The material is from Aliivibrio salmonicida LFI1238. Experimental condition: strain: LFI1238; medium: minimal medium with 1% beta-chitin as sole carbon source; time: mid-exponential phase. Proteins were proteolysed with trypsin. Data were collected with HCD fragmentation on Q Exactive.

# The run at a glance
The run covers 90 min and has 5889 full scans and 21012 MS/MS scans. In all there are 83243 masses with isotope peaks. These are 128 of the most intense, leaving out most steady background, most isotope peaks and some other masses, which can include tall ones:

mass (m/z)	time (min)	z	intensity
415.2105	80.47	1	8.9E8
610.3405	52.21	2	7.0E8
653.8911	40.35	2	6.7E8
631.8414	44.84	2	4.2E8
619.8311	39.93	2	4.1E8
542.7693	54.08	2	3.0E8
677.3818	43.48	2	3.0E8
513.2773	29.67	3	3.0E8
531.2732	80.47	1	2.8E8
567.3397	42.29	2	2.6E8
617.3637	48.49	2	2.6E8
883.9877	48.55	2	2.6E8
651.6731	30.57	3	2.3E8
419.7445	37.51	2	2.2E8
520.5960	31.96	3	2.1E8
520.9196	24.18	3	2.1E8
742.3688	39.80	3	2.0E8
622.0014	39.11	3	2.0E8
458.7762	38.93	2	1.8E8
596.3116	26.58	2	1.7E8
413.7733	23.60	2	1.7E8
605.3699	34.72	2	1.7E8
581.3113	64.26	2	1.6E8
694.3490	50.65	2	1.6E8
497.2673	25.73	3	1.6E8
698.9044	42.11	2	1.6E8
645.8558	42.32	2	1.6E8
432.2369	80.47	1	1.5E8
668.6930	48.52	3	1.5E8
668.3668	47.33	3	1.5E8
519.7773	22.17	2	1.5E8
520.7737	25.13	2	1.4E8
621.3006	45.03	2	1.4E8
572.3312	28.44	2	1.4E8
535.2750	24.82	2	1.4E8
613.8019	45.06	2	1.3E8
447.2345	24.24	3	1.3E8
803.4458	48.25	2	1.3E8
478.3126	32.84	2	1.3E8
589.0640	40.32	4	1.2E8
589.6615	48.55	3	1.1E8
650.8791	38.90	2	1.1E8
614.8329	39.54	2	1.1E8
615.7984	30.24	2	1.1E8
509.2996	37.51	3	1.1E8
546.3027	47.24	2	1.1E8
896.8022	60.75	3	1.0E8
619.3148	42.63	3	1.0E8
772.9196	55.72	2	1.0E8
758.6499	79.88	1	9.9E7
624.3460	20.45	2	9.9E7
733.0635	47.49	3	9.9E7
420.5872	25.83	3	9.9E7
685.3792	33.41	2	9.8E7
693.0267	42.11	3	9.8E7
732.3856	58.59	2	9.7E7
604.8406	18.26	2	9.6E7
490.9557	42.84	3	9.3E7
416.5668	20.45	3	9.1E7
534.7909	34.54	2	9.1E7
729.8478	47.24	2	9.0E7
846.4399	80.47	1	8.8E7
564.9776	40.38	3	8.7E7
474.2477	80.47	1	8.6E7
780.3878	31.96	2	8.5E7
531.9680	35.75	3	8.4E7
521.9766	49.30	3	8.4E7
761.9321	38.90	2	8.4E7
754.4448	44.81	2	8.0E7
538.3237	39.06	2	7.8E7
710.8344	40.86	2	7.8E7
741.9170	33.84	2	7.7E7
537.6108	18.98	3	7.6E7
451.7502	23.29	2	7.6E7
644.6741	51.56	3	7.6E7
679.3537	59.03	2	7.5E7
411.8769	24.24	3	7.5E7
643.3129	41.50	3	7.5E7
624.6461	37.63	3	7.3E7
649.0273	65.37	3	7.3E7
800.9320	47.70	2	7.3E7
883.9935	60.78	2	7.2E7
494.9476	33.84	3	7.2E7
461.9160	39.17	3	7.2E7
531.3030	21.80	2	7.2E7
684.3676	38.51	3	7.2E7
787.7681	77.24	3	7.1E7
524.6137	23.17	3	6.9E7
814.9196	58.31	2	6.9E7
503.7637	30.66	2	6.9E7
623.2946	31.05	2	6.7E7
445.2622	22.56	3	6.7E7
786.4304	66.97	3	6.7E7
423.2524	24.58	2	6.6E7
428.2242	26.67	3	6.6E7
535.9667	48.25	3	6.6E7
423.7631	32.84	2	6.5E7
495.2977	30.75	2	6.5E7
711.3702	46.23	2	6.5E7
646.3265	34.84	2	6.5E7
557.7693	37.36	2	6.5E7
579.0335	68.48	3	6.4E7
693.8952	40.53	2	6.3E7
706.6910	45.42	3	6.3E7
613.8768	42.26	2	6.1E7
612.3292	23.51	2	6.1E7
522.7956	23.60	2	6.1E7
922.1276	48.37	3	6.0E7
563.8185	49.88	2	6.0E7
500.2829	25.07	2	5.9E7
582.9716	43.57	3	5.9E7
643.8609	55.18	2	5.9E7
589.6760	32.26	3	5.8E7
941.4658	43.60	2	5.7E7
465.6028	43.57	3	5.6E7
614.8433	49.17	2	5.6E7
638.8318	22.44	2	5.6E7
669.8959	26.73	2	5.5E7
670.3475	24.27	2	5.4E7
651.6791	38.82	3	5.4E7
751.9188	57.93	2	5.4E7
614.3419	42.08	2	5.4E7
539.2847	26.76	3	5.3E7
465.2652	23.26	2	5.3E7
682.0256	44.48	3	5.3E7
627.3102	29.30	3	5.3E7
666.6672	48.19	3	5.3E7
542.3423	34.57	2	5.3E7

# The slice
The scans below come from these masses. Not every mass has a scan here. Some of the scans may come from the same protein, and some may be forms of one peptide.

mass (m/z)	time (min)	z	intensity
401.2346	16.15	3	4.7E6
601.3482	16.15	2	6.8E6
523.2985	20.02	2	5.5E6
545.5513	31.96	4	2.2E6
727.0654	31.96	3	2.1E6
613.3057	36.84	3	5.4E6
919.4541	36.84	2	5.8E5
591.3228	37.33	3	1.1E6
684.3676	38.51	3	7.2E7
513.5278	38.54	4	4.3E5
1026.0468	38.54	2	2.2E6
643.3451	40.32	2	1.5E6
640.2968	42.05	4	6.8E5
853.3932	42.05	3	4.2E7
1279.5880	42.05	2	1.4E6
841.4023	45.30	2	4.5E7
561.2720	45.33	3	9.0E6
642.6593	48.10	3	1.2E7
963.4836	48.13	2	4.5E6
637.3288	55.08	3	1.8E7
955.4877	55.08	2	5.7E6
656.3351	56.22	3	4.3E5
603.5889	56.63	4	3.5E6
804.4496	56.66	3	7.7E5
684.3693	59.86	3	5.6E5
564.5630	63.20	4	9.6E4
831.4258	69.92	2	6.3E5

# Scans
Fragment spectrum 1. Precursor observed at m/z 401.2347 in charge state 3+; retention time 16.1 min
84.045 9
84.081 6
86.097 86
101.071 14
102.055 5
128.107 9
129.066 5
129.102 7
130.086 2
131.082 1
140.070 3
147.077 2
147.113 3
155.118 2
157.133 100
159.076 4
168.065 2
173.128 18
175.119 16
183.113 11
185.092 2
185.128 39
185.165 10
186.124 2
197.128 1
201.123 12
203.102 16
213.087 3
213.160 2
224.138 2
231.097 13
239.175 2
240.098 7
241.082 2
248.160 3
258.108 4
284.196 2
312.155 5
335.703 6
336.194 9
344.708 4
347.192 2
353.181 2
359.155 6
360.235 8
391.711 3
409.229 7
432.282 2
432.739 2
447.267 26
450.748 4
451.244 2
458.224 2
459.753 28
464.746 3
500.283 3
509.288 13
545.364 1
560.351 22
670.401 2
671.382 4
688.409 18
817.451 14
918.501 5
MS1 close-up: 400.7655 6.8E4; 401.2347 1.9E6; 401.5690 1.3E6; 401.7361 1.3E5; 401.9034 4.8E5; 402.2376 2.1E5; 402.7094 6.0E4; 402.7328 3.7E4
Hits:
#1 ALVTEQLSGKR - 99%
Source protein: Phosphoenolpyruvate carboxykinase (ATP) (pckA, B6EGP7)
Annotated peaks:
y1	175.119
y3	360.235
y4	447.267
y4(2+)	224.138
y5	560.351
y6	688.409
y6(2+)	344.708
y7	817.451
y7(2+)	409.229
y8	918.501
y8(2+)	459.753
y9(2+)	509.288
b2	185.128
b3	284.196
y6-H2O	670.401
y6-NH3	671.382
y6-H2O(2+)	335.703
y6-NH3(2+)	336.194
y8-H2O(2+)	450.748
y8-NH3(2+)	451.244
y9-H2O(2+)	500.283
a2	157.133
internal-VT-CO	173.128
internal-VT-H2O	183.113
internal-LV-CO	185.165
internal-GK	186.124
internal-VT	201.123
internal-TE-CO	203.102
internal-TE-H2O	213.087
internal-LV	213.160
internal-TE	231.097
internal-EQ-H2O	240.098
internal-EQ	258.108
internal-TEQ	359.155
internal-VTEQ	458.224
imm E-H2O	84.045
imm K-NH3	84.081
imm L/I	86.097
imm Q	101.071
imm E	102.055

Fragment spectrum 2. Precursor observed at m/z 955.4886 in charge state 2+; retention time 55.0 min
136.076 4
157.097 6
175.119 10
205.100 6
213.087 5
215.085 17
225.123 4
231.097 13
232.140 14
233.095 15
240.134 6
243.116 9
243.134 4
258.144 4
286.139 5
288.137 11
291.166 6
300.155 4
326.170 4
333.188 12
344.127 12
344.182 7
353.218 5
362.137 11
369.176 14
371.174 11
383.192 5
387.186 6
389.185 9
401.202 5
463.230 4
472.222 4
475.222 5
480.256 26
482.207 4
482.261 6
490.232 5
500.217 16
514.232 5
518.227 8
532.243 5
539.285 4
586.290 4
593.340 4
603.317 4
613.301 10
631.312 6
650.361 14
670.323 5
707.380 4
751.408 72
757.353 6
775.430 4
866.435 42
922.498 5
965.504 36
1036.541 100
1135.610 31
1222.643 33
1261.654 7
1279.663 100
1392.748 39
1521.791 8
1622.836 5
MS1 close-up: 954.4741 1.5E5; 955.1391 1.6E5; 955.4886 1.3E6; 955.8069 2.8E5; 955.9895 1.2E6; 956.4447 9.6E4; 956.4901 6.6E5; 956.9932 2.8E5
Hits:
#1 GVMTELGSVAVDTGIFTGR - 99%
Source protein: Phosphoenolpyruvate carboxykinase (ATP) (pckA, B6EGP7)
Annotated peaks:
y1	175.119
y2	232.140
y3	333.188
y4	480.256
y5	593.340
y6	650.361
y7	751.408
y8	866.435
y9	965.504
y10	1036.541
y11	1135.610
y12	1222.643
y13	1279.663
y14	1392.748
y15	1521.791
y16	1622.836
b2	157.097
b3	288.137
b4	389.185
b5	518.227
b6	631.312
y4-NH3	463.230
y13-H2O	1261.654
b4-H2O	371.174
b5-H2O	500.217
b6-H2O	613.301
b7-H2O	670.323
b8-H2O	757.353
a5	490.232
a6	603.317
internal-MT-CO	205.100
internal-TE-H2O	213.087
internal-MT-H2O	215.085
internal-EL-H2O	225.123
internal-TE	231.097
internal-MT	233.095
internal-LGS-H2O	240.134
internal-EL	243.134
internal-LGS	258.144
internal-AVD	286.139
internal-ELG	300.155
internal-TEL-H2O	326.170
internal-MTE-H2O	344.127
internal-TEL	344.182
internal-MTE	362.137
internal-ELGS	387.186
internal-TELG	401.202
internal-MTEL	475.222

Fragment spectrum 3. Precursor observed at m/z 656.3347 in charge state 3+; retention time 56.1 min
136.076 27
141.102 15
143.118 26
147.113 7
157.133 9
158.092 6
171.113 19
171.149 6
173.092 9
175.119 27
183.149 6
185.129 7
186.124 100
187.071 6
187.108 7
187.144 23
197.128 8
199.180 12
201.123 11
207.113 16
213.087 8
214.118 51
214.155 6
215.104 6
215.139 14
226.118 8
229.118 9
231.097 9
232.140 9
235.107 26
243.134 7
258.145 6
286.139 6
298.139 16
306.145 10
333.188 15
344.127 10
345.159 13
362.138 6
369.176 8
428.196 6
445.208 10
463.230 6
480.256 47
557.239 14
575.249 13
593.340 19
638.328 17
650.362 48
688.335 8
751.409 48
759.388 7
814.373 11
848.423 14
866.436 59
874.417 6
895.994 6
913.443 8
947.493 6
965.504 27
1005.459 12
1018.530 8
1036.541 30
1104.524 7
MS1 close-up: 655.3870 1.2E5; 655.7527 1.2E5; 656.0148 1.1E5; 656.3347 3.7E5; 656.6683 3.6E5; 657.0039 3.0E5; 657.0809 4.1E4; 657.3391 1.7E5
Relative to scan 2, this peptide measures about 57.02 Da heavier. Shared peaks include that scan's y3, y4, y5, y6, y7, y8, y9 and y10. Moved by the same mass: that scan's b2 to 214.118, b3 to 345.159, b5 to 575.249, b6 to 688.335.
Hits:
#1 [+57.0215]-GVMTELGSVAVDTGIFTGR - 70%
Source protein: Phosphoenolpyruvate carboxykinase (ATP) (pckA, B6EGP7), if the peptide is right
Annotated peaks:
y1	175.119
y2	232.140
y3	333.188
y4	480.256
y5	593.340
y6	650.362
y7	751.409
y8	866.436
y9	965.504
y10	1036.541
b2	214.118
b3	345.159
b5	575.249
b6	688.335
y1-NH3	158.092
y4-NH3	463.230
y8-H2O	848.423
y9-H2O	947.493
y10-H2O	1018.530
b4-H2O	428.196
b5-H2O	557.239
b8-H2O	814.373
b9-H2O	913.443
a2	186.124
internal-LG-CO	143.118
internal-LG	171.113
internal-SV	187.108
internal-TE-H2O	213.087
internal-VD	215.104
internal-EL-CO	215.139
internal-TE	231.097
internal-EL	243.134
internal-LGS	258.145
internal-AVD	286.139
internal-FTG	306.145
internal-MTE-H2O	344.127
internal-MTE	362.138

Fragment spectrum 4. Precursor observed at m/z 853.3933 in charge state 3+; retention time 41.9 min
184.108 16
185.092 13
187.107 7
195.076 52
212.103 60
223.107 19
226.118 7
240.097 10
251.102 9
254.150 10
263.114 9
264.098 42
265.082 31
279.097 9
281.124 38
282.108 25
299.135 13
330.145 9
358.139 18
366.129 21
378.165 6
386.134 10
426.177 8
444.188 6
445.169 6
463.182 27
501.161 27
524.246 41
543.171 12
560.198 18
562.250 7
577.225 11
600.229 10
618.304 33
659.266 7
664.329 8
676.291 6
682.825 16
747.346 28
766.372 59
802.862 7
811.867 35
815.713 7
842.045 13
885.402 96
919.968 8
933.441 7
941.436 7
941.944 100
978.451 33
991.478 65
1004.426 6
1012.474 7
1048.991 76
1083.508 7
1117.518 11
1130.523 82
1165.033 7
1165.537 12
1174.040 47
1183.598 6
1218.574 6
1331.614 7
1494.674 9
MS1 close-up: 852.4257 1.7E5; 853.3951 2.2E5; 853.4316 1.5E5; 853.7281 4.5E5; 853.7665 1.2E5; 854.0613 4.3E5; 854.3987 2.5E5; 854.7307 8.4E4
Hits:
#1 NPSYDVLFEEETRPDLEGYER - 99%
Source protein: Phosphoenolpyruvate carboxykinase (ATP) (pckA, B6EGP7)
Annotated peaks:
y4	524.246
y6	766.372
y8	978.451
y10(2+)	618.304
y11(2+)	682.825
y12(2+)	747.346
y13(2+)	811.867
y14(2+)	885.402
y15(2+)	941.944
y16(2+)	991.478
y17(2+)	1048.991
y18(2+)	1130.523
y19(2+)	1174.040
b2	212.103
b3	299.135
b5	577.225
b6	676.291
y9-NH3	1117.518
y10-NH3	1218.574
y13-H2O(2+)	802.862
y19-H2O(2+)	1165.033
b2-NH3	195.076
b3-H2O	281.124
b3-NH3	282.108
b4-H2O	444.188
b4-NH3	445.169
b5-NH3	560.198
b6-NH3	659.266
a2	184.108
internal-PS	185.092
internal-SY-CO	223.107
internal-SY	251.102
internal-YD	279.097
internal-SYD	366.129
internal-YDV	378.165
internal-PSYD	463.182
internal-PSYDV	562.250
y19-H2O(2+) iso1	1165.537
Further peaks fit a co-eluting peptide: AAIGVVLAAGGYPADYAK (2+, m/z 853.96): y6 664.329, y9 941.436, y10 1012.474, y11 1083.508

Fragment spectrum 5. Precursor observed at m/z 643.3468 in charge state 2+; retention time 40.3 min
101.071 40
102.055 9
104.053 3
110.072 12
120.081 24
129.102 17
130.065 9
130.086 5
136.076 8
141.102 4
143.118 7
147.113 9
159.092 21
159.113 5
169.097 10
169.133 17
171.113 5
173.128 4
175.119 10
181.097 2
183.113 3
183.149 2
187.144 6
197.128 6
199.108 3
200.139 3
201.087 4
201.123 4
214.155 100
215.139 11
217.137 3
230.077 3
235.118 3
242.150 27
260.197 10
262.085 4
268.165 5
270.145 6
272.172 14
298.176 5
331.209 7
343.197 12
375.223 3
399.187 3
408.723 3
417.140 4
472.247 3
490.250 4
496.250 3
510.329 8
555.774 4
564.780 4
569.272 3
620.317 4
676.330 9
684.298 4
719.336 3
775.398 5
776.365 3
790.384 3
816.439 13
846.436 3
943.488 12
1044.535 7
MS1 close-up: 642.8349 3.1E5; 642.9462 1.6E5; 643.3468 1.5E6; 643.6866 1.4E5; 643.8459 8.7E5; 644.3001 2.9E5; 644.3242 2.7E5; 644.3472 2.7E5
Hits:
#1 [+57.0215]-AITPAVWDDLK - 40%
Source protein: Phosphoenolpyruvate carboxykinase (ATP) (pckA, B6EGP7), if the peptide is right
Annotated peaks:
y1	147.113
y2	260.197
y3	375.223
y4	490.250
y5	676.330
y6	775.398
y7	846.436
y8	943.488
y8(2+)	472.247
y9	1044.535
b2	242.150
b3	343.197
y1-H2O	129.102
y1-NH3	130.086
a1	101.071
a2	214.155
internal-PA-CO	141.102
internal-AV-CO	143.118
internal-PA	169.097
internal-AV	171.113
internal-TP-H2O	181.097
internal-IT-CO	187.144
internal-IT-H2O	197.128
internal-TP	199.108
internal-IT	215.139
internal-PAV	268.165
internal-TPA	270.145
internal-WDD	417.140
internal-PAVWD	569.272
internal-PAVWDD	684.298
imm W	159.092

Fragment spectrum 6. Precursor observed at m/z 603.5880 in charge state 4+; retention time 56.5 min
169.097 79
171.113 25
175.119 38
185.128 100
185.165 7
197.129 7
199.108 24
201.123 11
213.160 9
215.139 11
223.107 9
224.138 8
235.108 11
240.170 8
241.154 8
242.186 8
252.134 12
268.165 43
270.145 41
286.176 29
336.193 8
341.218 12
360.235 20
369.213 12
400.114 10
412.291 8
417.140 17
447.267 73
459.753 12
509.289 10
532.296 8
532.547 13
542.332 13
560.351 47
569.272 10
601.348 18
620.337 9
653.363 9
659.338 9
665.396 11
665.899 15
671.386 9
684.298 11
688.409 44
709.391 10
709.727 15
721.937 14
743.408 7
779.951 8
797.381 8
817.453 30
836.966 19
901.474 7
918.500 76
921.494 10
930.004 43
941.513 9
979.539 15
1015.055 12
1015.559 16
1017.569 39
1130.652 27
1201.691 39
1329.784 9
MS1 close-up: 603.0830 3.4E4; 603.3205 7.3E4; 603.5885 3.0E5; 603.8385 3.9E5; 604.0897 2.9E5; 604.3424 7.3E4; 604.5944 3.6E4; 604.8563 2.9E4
Compared with scan 1, the neutral mass is about 1209.64 Da heavier. Recurring here: that scan's y4, y4(2+), y5, y6, y7, y8, y8(2+) and y9(2+).
Hits:
#1 AITPAVWDDLKALVTEQLSGKR - 99%
Source protein: Phosphoenolpyruvate carboxykinase (ATP) (pckA, B6EGP7)
Annotated peaks:
y1	175.119
y3	360.235
y4	447.267
y4(2+)	224.138
y5	560.351
y6	688.409
y7	817.453
y8	918.500
y8(2+)	459.753
y9	1017.569
y9(2+)	509.289
y10	1130.652
y11	1201.691
y11(2+)	601.348
y12	1329.784
y12(2+)	665.396
y13(2+)	721.937
y15(2+)	836.966
y16(2+)	930.004
y16(3+)	620.337
y17(2+)	979.539
y17(3+)	653.363
y18(2+)	1015.055
y19(3+)	709.391
y19(4+)	532.296
b2	185.128
b3	286.176
y6-NH3	671.386
y6-NH3(2+)	336.193
y8-NH3	901.474
y16-NH3(2+)	921.494
b3-H2O	268.165
internal-PA	169.097
internal-AV	171.113
internal-LV-CO	185.165
internal-IT-H2O	197.129
internal-TP	199.108
internal-VT	201.123
internal-LV	213.160
internal-IT	215.139
internal-LK	242.186
internal-TPA-H2O	252.134
internal-TPA	270.145
internal-TPAV	369.213
internal-KALV	412.291
internal-WDD	417.140
internal-PAVWD	569.272
internal-PAVWDD	684.298
y19(4+) iso1	532.547
y12(2+) iso1	665.899
y19(3+) iso1	709.727
y18(2+) iso1	1015.559

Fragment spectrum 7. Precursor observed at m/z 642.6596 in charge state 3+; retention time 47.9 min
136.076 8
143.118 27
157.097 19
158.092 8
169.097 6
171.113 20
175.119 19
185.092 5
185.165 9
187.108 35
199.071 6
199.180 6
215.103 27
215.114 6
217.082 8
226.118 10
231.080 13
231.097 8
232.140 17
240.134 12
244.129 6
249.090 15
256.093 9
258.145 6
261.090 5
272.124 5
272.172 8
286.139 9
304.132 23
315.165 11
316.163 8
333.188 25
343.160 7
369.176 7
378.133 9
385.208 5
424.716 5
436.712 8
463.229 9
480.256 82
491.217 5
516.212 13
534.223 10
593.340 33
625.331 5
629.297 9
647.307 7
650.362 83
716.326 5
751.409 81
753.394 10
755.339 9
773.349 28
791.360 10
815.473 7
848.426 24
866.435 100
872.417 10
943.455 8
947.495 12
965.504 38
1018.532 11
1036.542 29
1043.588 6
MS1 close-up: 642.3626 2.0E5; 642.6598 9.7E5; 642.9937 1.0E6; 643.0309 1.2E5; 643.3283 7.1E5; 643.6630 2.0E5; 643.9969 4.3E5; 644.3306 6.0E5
Against scan 2, this peptide measures about 15.99 Da heavier. Shared peaks include that scan's y3, y4, y5, y6, y7, y8, y9 and y10. Moved by the same mass: that scan's b3 to 304.132, b5 to 534.223, b6 to 647.307.
Hits:
#1 GVM[+15.9949]TELGSVAVDTGIFTGR - 99%
Source protein: Phosphoenolpyruvate carboxykinase (ATP) (pckA, B6EGP7)
Annotated peaks:
y1	175.119
y2	232.140
y3	333.188
y4	480.256
y5	593.340
y6	650.362
y7	751.409
y8	866.435
y9	965.504
y10	1036.542
b2	157.097
b3	304.132
b5	534.223
b6	647.307
b8	791.360
y1-NH3	158.092
y2-NH3	215.114
y3-NH3	316.163
y4-NH3	463.229
y8-H2O	848.426
y8-H2O(2+)	424.716
y9-H2O	947.495
y10-H2O	1018.532
b3-CH4SO	240.134
b5-H2O	516.212
b6-H2O	629.297
b8-H2O	773.349
b9-H2O	872.417
b10-H2O	943.455
internal-LG-CO	143.118
internal-SV-H2O	169.097
internal-LG	171.113
internal-SV	187.108
internal-DT-H2O	199.071
internal-VD	215.103
internal-DT	217.082
internal-GSV-H2O	226.118
internal-M[+15.9949]T-H2O	231.080
internal-TE	231.097
internal-GSV	244.129
internal-M[+15.9949]T	249.090
internal-LGS	258.145
internal-AVD	286.139
internal-GSVA	315.165
internal-M[+15.9949]TE	378.133
internal-VAVD	385.208
internal-M[+15.9949]TEL	491.217

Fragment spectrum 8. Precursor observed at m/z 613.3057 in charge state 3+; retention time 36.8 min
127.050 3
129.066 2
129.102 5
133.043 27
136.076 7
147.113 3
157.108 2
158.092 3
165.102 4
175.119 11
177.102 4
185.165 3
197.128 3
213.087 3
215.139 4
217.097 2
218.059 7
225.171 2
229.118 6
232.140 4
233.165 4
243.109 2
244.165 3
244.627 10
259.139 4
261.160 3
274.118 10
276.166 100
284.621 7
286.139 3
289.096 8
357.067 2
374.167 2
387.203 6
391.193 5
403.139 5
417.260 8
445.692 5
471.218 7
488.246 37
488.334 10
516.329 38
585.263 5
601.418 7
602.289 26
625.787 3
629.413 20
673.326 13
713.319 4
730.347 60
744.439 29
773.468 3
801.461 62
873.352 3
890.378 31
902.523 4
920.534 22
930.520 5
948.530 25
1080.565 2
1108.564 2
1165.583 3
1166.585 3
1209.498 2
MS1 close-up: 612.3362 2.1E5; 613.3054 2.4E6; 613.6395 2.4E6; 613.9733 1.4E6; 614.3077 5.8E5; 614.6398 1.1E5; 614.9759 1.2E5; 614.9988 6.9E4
Hits:
#1 RLFVIDGFC[+57.0215]GANPDTR - 99%
Source protein: Phosphoenolpyruvate carboxykinase (ATP) (pckA, B6EGP7)
Annotated peaks:
y1	175.119
y2	276.166
y3	391.193
y4	488.246
y4(2+)	244.627
y5	602.289
y6	673.326
y7	730.347
y8	890.378
y8(2+)	445.692
y11	1209.498
b3	417.260
b4	516.329
b5	629.413
b6	744.439
b7	801.461
b8	948.530
b9	1108.564
b10	1165.583
y1-H2O	157.108
y1-NH3	158.092
y2-NH3	259.139
y3-NH3	374.167
y4-NH3	471.218
y5-NH3	585.263
y7-NH3	713.319
y8-NH3	873.352
b8-H2O	930.520
a4	488.334
a5	601.418
a7	773.468
a8	920.534
a9	1080.565
internal-GA	129.066
internal-PD	213.087
internal-C[+57.0215]G	218.059
internal-ID	229.118
internal-LF-CO	233.165
internal-GAN	243.109
internal-LF	261.160
internal-IDG	286.139
internal-C[+57.0215]GA	289.096
internal-C[+57.0215]GAN	403.139
imm C(cam)	133.043
b10 iso1	1166.585

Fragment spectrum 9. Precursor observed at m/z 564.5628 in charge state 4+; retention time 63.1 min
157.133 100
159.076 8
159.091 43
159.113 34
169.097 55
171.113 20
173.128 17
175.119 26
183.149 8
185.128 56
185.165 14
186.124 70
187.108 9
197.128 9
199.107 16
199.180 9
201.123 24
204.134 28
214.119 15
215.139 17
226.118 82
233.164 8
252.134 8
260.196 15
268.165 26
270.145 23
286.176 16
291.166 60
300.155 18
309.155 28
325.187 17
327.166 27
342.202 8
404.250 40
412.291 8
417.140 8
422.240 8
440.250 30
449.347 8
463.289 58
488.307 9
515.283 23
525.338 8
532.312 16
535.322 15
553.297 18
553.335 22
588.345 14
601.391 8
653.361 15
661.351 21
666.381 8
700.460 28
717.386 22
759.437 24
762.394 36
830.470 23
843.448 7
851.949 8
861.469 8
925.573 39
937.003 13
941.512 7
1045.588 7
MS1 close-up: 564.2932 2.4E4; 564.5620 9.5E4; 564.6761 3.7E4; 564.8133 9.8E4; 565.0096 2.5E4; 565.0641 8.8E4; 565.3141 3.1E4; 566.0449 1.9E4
Against scan 6, this peptide measures about 156.10 Da lighter. Recurring here: that scan's b2 and b3. Moved by the same mass: scan 6's y3 to 204.134 (y2 here), y4 to 291.166 (y3 here), y5 to 404.250 (y4 here), y6 to 532.312 (y5 here), y7 to 661.351 (y6 here).
Hits:
#1 AITPAVWDDLKALVTEQLSGK - 99%
Source protein: Phosphoenolpyruvate carboxykinase (ATP) (pckA, B6EGP7)
Annotated peaks:
y2	204.134
y3	291.166
y4	404.250
y5	532.312
y6	661.351
y7	762.394
y8	861.469
y10	1045.588
y15(2+)	851.949
y17(2+)	937.003
b2	185.128
b3	286.176
b6	553.335
y2-H2O	186.124
y2-NH3	187.108
y5-NH3	515.283
b3-H2O	268.165
b6-H2O	535.322
a2	157.133
a6	525.338
internal-TPA-H2O	252.134
internal-TPA	270.145
internal-KALV	412.291
internal-WDD	417.140
imm W	159.091
Further peaks fit a co-eluting peptide: NVPQTLIPQVIDLLK (3+, m/z 564.34): b2 214.119, y2 260.196, y4 488.307, y5 601.391, b6 653.361, y6 700.460, y8 925.573

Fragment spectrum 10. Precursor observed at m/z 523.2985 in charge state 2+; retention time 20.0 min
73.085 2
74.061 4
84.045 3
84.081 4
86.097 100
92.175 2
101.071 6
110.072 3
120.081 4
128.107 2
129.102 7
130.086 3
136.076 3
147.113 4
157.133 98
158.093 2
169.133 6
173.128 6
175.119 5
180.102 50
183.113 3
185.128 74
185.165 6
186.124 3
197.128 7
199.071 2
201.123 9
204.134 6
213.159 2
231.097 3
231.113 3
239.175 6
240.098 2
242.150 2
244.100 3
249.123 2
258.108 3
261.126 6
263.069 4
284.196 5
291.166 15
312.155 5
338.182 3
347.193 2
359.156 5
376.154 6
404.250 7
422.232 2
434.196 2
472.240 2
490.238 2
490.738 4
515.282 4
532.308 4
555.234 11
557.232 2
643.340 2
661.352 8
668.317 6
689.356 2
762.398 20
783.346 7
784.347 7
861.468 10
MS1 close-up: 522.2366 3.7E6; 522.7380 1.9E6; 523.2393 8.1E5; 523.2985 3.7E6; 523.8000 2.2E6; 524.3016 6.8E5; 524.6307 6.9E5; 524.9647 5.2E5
Compared with scan 1, the neutral mass is about 156.10 Da lighter. Shared peaks include scan 1's b2 and b3. Shifted by that mass: that scan's y3 to 204.134 (y2 here), y4 to 291.166 (y3 here), y5 to 404.250 (y4 here), y6 to 532.308 (y5 here), y7 to 661.352 (y6 here).
Hits:
#1 ALVTEQLSGK - 99%
Source protein: Phosphoenolpyruvate carboxykinase (ATP) (pckA, B6EGP7)
Annotated peaks:
y1	147.113
y2	204.134
y3	291.166
y4	404.250
y5	532.308
y6	661.352
y7	762.398
y8	861.468
b2	185.128
b3	284.196
y1-H2O	129.102
y1-NH3	130.086
y2-H2O	186.124
y5-NH3	515.282
y6-H2O	643.340
y8-H2O(2+)	422.232
a2	157.133
internal-VT-CO	173.128
internal-VT-H2O	183.113
internal-LV-CO	185.165
internal-VT	201.123
internal-LV	213.159
internal-TE	231.097
internal-EQ-H2O	240.098
internal-QL	242.150
internal-EQ	258.108
internal-TEQ	359.156
internal-TEQL	472.240
imm T	74.061
imm E-H2O	84.045
imm K-NH3	84.081
imm L/I	86.097
imm Q	101.071
Further peaks fit a co-eluting peptide: LM[+15.9949]DLGC[+57.0215]YR (2+, m/z 522.24): y1 175.119, b2 261.126, y2 338.182, b3 376.154, y4 555.234, y5 668.317, y6 783.346

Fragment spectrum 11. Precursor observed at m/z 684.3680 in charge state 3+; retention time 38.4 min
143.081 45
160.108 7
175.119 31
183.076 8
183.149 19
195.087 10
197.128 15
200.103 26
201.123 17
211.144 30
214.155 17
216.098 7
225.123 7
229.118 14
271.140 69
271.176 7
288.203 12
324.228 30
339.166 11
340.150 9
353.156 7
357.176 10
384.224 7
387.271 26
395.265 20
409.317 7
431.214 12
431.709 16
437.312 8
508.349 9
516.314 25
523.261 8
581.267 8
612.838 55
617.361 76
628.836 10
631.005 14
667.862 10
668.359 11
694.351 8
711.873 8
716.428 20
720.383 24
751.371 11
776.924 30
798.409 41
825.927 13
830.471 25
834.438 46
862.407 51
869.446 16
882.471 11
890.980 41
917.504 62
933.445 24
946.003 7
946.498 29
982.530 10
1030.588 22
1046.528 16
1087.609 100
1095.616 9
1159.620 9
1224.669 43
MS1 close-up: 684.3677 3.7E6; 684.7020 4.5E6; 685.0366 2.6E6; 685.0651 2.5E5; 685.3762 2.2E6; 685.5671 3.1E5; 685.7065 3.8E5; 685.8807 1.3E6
Hits:
#1 AAQLDLSQHGLSNVTEVLR - 99%
Source protein: Phosphoenolpyruvate carboxykinase (ATP) (pckA, B6EGP7)
Annotated peaks:
y1	175.119
y2	288.203
y3	387.271
y4	516.314
y5	617.361
y6	716.428
y7	830.471
y8	917.504
y9	1030.588
y10	1087.609
y11	1224.669
y11(2+)	612.838
y13(2+)	720.383
y14(2+)	776.924
y15(2+)	834.438
y16(2+)	890.980
b2	143.081
b3	271.140
b4	384.224
y2-NH3	271.176
y12-H2O(2+)	667.862
y12-NH3(2+)	668.359
y13-NH3(2+)	711.873
y15-NH3(2+)	825.927
y16-NH3(2+)	882.471
y17-H2O(2+)	946.003
y17-NH3(2+)	946.498
internal-HG	195.087
internal-AQ	200.103
internal-LS	201.123
internal-SQ	216.098
internal-LD	229.118
internal-SQH	353.156
internal-QLD	357.176

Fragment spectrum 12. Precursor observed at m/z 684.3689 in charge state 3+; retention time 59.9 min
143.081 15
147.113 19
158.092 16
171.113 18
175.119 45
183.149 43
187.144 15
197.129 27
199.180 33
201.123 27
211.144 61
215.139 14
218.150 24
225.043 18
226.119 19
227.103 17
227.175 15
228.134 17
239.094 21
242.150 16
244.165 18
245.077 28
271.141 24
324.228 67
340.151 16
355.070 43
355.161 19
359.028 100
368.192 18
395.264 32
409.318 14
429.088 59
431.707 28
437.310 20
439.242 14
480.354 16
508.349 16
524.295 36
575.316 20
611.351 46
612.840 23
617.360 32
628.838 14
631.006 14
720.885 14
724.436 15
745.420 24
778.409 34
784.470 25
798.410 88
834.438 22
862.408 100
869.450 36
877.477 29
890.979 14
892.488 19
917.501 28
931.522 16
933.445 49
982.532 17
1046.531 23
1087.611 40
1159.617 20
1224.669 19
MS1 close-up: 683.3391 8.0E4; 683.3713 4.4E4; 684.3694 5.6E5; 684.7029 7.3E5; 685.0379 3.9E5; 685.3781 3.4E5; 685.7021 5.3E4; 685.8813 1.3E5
Same precursor as scan 11, but 21 min later. Shared peaks include scan 11's y1, y5, y8, y10, y11, y11(2+), y15(2+) and y16(2+).
Hits:
#1 AAQLDLSQHGLSNVTEVLR - 90%
Source protein: Phosphoenolpyruvate carboxykinase (ATP) (pckA, B6EGP7)
Annotated peaks:
y1	175.119
y5	617.360
y8	917.501
y10	1087.611
y11	1224.669
y11(2+)	612.840
y15(2+)	834.438
y16(2+)	890.979
b2	143.081
b3	271.141
y1-NH3	158.092

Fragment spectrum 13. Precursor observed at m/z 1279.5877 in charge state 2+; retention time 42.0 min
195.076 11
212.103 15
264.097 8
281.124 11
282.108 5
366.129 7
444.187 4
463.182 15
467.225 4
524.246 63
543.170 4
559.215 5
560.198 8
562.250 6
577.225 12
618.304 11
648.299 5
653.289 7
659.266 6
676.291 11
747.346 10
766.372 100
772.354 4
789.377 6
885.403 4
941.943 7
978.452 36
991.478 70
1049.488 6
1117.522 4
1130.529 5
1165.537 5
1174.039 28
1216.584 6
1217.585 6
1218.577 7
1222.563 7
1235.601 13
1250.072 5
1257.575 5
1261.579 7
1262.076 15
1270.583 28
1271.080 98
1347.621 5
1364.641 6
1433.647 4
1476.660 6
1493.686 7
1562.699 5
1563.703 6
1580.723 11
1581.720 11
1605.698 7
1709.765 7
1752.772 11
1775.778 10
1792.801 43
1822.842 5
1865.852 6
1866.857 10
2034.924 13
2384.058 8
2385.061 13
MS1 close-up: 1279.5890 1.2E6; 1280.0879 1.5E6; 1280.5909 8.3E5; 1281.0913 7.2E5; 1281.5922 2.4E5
Same neutral mass as scan 4, in a different charge state and at about the same time. Shared peaks include that scan's y8, y10(2+), y12(2+), y14(2+), y15(2+), y16(2+), y18(2+) and y19(2+).
Hits:
#1 NPSYDVLFEEETRPDLEGYER - 99%
Source protein: Phosphoenolpyruvate carboxykinase (ATP) (pckA, B6EGP7)
Annotated peaks:
y3	467.225
y4	524.246
y5	653.289
y6	766.372
y8	978.452
y10	1235.601
y10(2+)	618.304
y11	1364.641
y12	1493.686
y12(2+)	747.346
y14(2+)	885.403
y15(2+)	941.943
y16(2+)	991.478
y18(2+)	1130.529
y19(2+)	1174.039
y20(2+)	1222.563
b2	212.103
b5	577.225
b6	676.291
b7	789.377
b13	1580.723
b15	1792.801
b17	2034.924
b20	2384.058
y9-NH3	1117.522
y10-H2O	1217.585
y10-NH3	1218.577
y11-NH3	1347.621
y12-NH3	1476.660
y13-NH3	1605.698
y14-NH3	1752.772
y15-NH3	1865.852
b2-NH3	195.076
b3-H2O	281.124
b3-NH3	282.108
b4-H2O	444.187
b5-H2O	559.215
b5-NH3	560.198
b6-NH3	659.266
b7-NH3	772.354
b13-H2O	1562.699
b13-NH3	1563.703
b15-NH3	1775.778
a6	648.299
precursor-H2O(2+)	1270.583
precursor-NH3(2+)	1271.080
internal-SYD	366.129
internal-PSYD	463.182
internal-PSYDV	562.250
b13 iso1	1581.720
y15-NH3 iso1	1866.857
b20 iso1	2385.061

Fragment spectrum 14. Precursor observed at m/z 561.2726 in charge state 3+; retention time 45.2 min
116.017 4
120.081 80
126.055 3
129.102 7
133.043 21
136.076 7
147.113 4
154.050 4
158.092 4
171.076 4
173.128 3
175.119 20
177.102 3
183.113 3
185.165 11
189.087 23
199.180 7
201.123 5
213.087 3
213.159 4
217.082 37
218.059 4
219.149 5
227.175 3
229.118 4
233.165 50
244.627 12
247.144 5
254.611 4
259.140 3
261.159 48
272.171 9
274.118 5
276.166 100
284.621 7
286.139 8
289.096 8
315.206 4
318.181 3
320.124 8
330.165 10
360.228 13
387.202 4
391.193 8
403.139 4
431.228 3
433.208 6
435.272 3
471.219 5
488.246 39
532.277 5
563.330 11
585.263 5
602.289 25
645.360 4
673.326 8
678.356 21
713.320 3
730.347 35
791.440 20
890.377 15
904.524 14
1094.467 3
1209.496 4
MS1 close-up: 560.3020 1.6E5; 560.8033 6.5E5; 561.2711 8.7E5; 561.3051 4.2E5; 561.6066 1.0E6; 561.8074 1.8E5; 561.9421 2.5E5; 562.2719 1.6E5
Relative to scan 8, the neutral mass is about 156.10 Da lighter. Recurring here: that scan's y3, y4, y4(2+), y5, y6, y7, y8 and y11. Shifted by that mass: that scan's b3 to 261.159 (b2 here), b4 to 360.228 (b3 here), b7 to 645.360 (b6 here).
Hits:
#1 LFVIDGFC[+57.0215]GANPDTR - 99%
Source protein: Phosphoenolpyruvate carboxykinase (ATP) (pckA, B6EGP7)
Annotated peaks:
y1	175.119
y2	276.166
y3	391.193
y4	488.246
y4(2+)	244.627
y5	602.289
y6	673.326
y7	730.347
y8	890.377
y10	1094.467
y11	1209.496
b2	261.159
b3	360.228
b6	645.360
y1-NH3	158.092
y2-NH3	259.140
y4-NH3	471.219
y5-NH3	585.263
y7-NH3	713.320
a2	233.165
internal-VI-CO	185.165
internal-DT-CO	189.087
internal-ID-CO	201.123
internal-PD	213.087
internal-VI	213.159
internal-DT	217.082
internal-C[+57.0215]G	218.059
internal-FV-CO	219.149
internal-ID	229.118
internal-FV	247.144
internal-IDG	286.139
internal-C[+57.0215]GA	289.096
internal-DGF	320.124
internal-C[+57.0215]GAN	403.139
internal-IDGF	433.208
imm F	120.081
imm C(cam)	133.043

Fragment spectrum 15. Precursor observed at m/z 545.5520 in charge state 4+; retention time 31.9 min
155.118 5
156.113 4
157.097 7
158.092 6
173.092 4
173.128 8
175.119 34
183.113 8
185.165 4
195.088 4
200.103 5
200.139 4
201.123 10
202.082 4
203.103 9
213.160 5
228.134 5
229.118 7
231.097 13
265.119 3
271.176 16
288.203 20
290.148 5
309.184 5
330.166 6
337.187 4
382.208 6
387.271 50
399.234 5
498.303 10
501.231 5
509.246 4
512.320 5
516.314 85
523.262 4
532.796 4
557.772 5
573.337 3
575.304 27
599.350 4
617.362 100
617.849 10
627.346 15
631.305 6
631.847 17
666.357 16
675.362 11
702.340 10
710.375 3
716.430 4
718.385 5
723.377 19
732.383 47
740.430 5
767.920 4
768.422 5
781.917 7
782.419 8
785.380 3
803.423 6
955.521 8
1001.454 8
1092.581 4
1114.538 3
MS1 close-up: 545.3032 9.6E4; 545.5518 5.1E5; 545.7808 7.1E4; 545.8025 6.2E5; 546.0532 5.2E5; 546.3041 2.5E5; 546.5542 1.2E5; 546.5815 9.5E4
Relative to scan 12, the neutral mass is about 128.09 Da heavier. The peaks in common include scan 12's y1 and y5. Moved by the same mass: that scan's b2 to 271.176 (b3 here), b3 to 399.234 (b4 here).
Hits:
#1 KAAQLDLSQHGLSNVTEVLR - 99%
Source protein: Phosphoenolpyruvate carboxykinase (ATP) (pckA, B6EGP7)
Annotated peaks:
y1	175.119
y2	288.203
y3	387.271
y4	516.314
y5	617.362
y5(2+)	309.184
y6	716.430
b2	200.139
b3	271.176
b4	399.234
b5	512.320
b6	627.346
b7	740.430
b9	955.521
b10	1092.581
b11(2+)	575.304
b12(2+)	631.847
b13(2+)	675.362
b14(2+)	732.383
b15(2+)	781.917
y1-NH3	158.092
y4-H2O	498.303
y5-H2O	599.350
y14-H2O(2+)	767.920
b2-NH3	183.113
b4-NH3	382.208
b13-H2O(2+)	666.357
b14-H2O(2+)	723.377
internal-LS-CO	173.128
internal-VL-CO	185.165
internal-HG	195.088
internal-AQ	200.103
internal-LS	201.123
internal-SN	202.082
internal-TE-CO	203.103
internal-VL	213.160
internal-LD	229.118
internal-TE	231.097
internal-VTE	330.166
y14-H2O(2+) iso1	768.422
b15(2+) iso1	782.419

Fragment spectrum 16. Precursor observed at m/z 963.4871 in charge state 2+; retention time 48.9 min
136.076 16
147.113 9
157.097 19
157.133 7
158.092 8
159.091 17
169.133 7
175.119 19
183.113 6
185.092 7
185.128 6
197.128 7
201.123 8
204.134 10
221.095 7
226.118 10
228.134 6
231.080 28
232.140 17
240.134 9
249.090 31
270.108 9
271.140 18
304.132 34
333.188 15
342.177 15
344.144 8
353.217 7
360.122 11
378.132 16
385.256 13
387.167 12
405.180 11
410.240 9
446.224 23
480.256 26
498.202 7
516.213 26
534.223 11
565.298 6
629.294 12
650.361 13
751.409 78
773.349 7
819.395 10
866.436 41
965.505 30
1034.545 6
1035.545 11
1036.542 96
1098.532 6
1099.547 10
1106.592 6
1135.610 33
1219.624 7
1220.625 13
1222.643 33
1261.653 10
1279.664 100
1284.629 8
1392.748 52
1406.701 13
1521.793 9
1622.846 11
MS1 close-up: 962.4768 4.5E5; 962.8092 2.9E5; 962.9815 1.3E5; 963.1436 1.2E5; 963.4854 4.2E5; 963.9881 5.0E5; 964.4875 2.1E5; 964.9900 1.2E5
Same neutral mass as scan 7, at another charge. The peaks in common include scan 7's y2, y3, y4, y6, y7, y8, y9 and y10.
Hits:
#1 GVM[+15.9949]TELGSVAVDTGIFTGR - 99%
Source protein: Phosphoenolpyruvate carboxykinase (ATP) (pckA, B6EGP7)
Annotated peaks:
y1	175.119
y2	232.140
y3	333.188
y4	480.256
y6	650.361
y7	751.409
y8	866.436
y9	965.505
y10	1036.542
y11	1135.610
y12	1222.643
y13	1279.664
y14	1392.748
y15	1521.793
y16	1622.846
b2	157.097
b3	304.132
b4	405.180
b5	534.223
y1-NH3	158.092
y13-H2O	1261.653
b3-CH4SO	240.134
b4-H2O	387.167
b5-H2O	516.213
b6-H2O	629.294
b8-H2O	773.349
internal-M[+15.9949]T-CO	221.095
internal-M[+15.9949]T-H2O	231.080
internal-M[+15.9949]T	249.090
internal-M[+15.9949]TE-H2O	360.122
internal-M[+15.9949]TE	378.132

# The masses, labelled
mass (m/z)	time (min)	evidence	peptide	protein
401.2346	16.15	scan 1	ALVTEQLSGKR	pckA
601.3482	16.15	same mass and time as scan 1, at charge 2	ALVTEQLSGKR	pckA
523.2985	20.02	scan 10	ALVTEQLSGK	pckA
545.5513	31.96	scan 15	KAAQLDLSQHGLSNVTEVLR	pckA
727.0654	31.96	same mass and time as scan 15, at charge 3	KAAQLDLSQHGLSNVTEVLR	pckA
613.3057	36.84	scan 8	RLFVIDGFC[+57.0215]GANPDTR	pckA
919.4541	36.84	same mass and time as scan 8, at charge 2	RLFVIDGFC[+57.0215]GANPDTR	pckA
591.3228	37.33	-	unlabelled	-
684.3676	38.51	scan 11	AAQLDLSQHGLSNVTEVLR	pckA
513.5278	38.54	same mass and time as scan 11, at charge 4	AAQLDLSQHGLSNVTEVLR	pckA
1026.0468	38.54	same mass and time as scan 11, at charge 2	AAQLDLSQHGLSNVTEVLR	pckA
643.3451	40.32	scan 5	[+57.0215]-AITPAVWDDLK (only a guess)	pckA, if the peptide is right
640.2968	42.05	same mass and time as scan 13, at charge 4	NPSYDVLFEEETRPDLEGYER	pckA
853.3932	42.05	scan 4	NPSYDVLFEEETRPDLEGYER	pckA
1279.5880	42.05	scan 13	NPSYDVLFEEETRPDLEGYER	pckA
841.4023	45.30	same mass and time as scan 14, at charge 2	LFVIDGFC[+57.0215]GANPDTR	pckA
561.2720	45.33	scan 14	LFVIDGFC[+57.0215]GANPDTR	pckA
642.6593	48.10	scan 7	GVM[+15.9949]TELGSVAVDTGIFTGR	pckA
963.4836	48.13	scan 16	GVM[+15.9949]TELGSVAVDTGIFTGR	pckA
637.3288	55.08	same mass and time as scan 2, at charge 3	GVMTELGSVAVDTGIFTGR	pckA
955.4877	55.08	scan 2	GVMTELGSVAVDTGIFTGR	pckA
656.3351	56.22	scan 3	[+57.0215]-GVMTELGSVAVDTGIFTGR (uncertain)	pckA, if the peptide is right
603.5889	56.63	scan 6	AITPAVWDDLKALVTEQLSGKR	pckA
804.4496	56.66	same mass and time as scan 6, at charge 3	AITPAVWDDLKALVTEQLSGKR	pckA
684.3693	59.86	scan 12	AAQLDLSQHGLSNVTEVLR	pckA
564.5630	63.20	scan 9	AITPAVWDDLKALVTEQLSGK	pckA
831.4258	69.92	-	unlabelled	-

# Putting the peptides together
- Scans 1, 2, 4, 6, 7, 8, 9, 10, 11, 12, 13, 14, 15 and 16: 10 peptides of Phosphoenolpyruvate carboxykinase (ATP) (pckA, B6EGP7). These scans cover residues 8-67 and 96-132 of its 541 residues. Scans 3 and 5 may belong here too.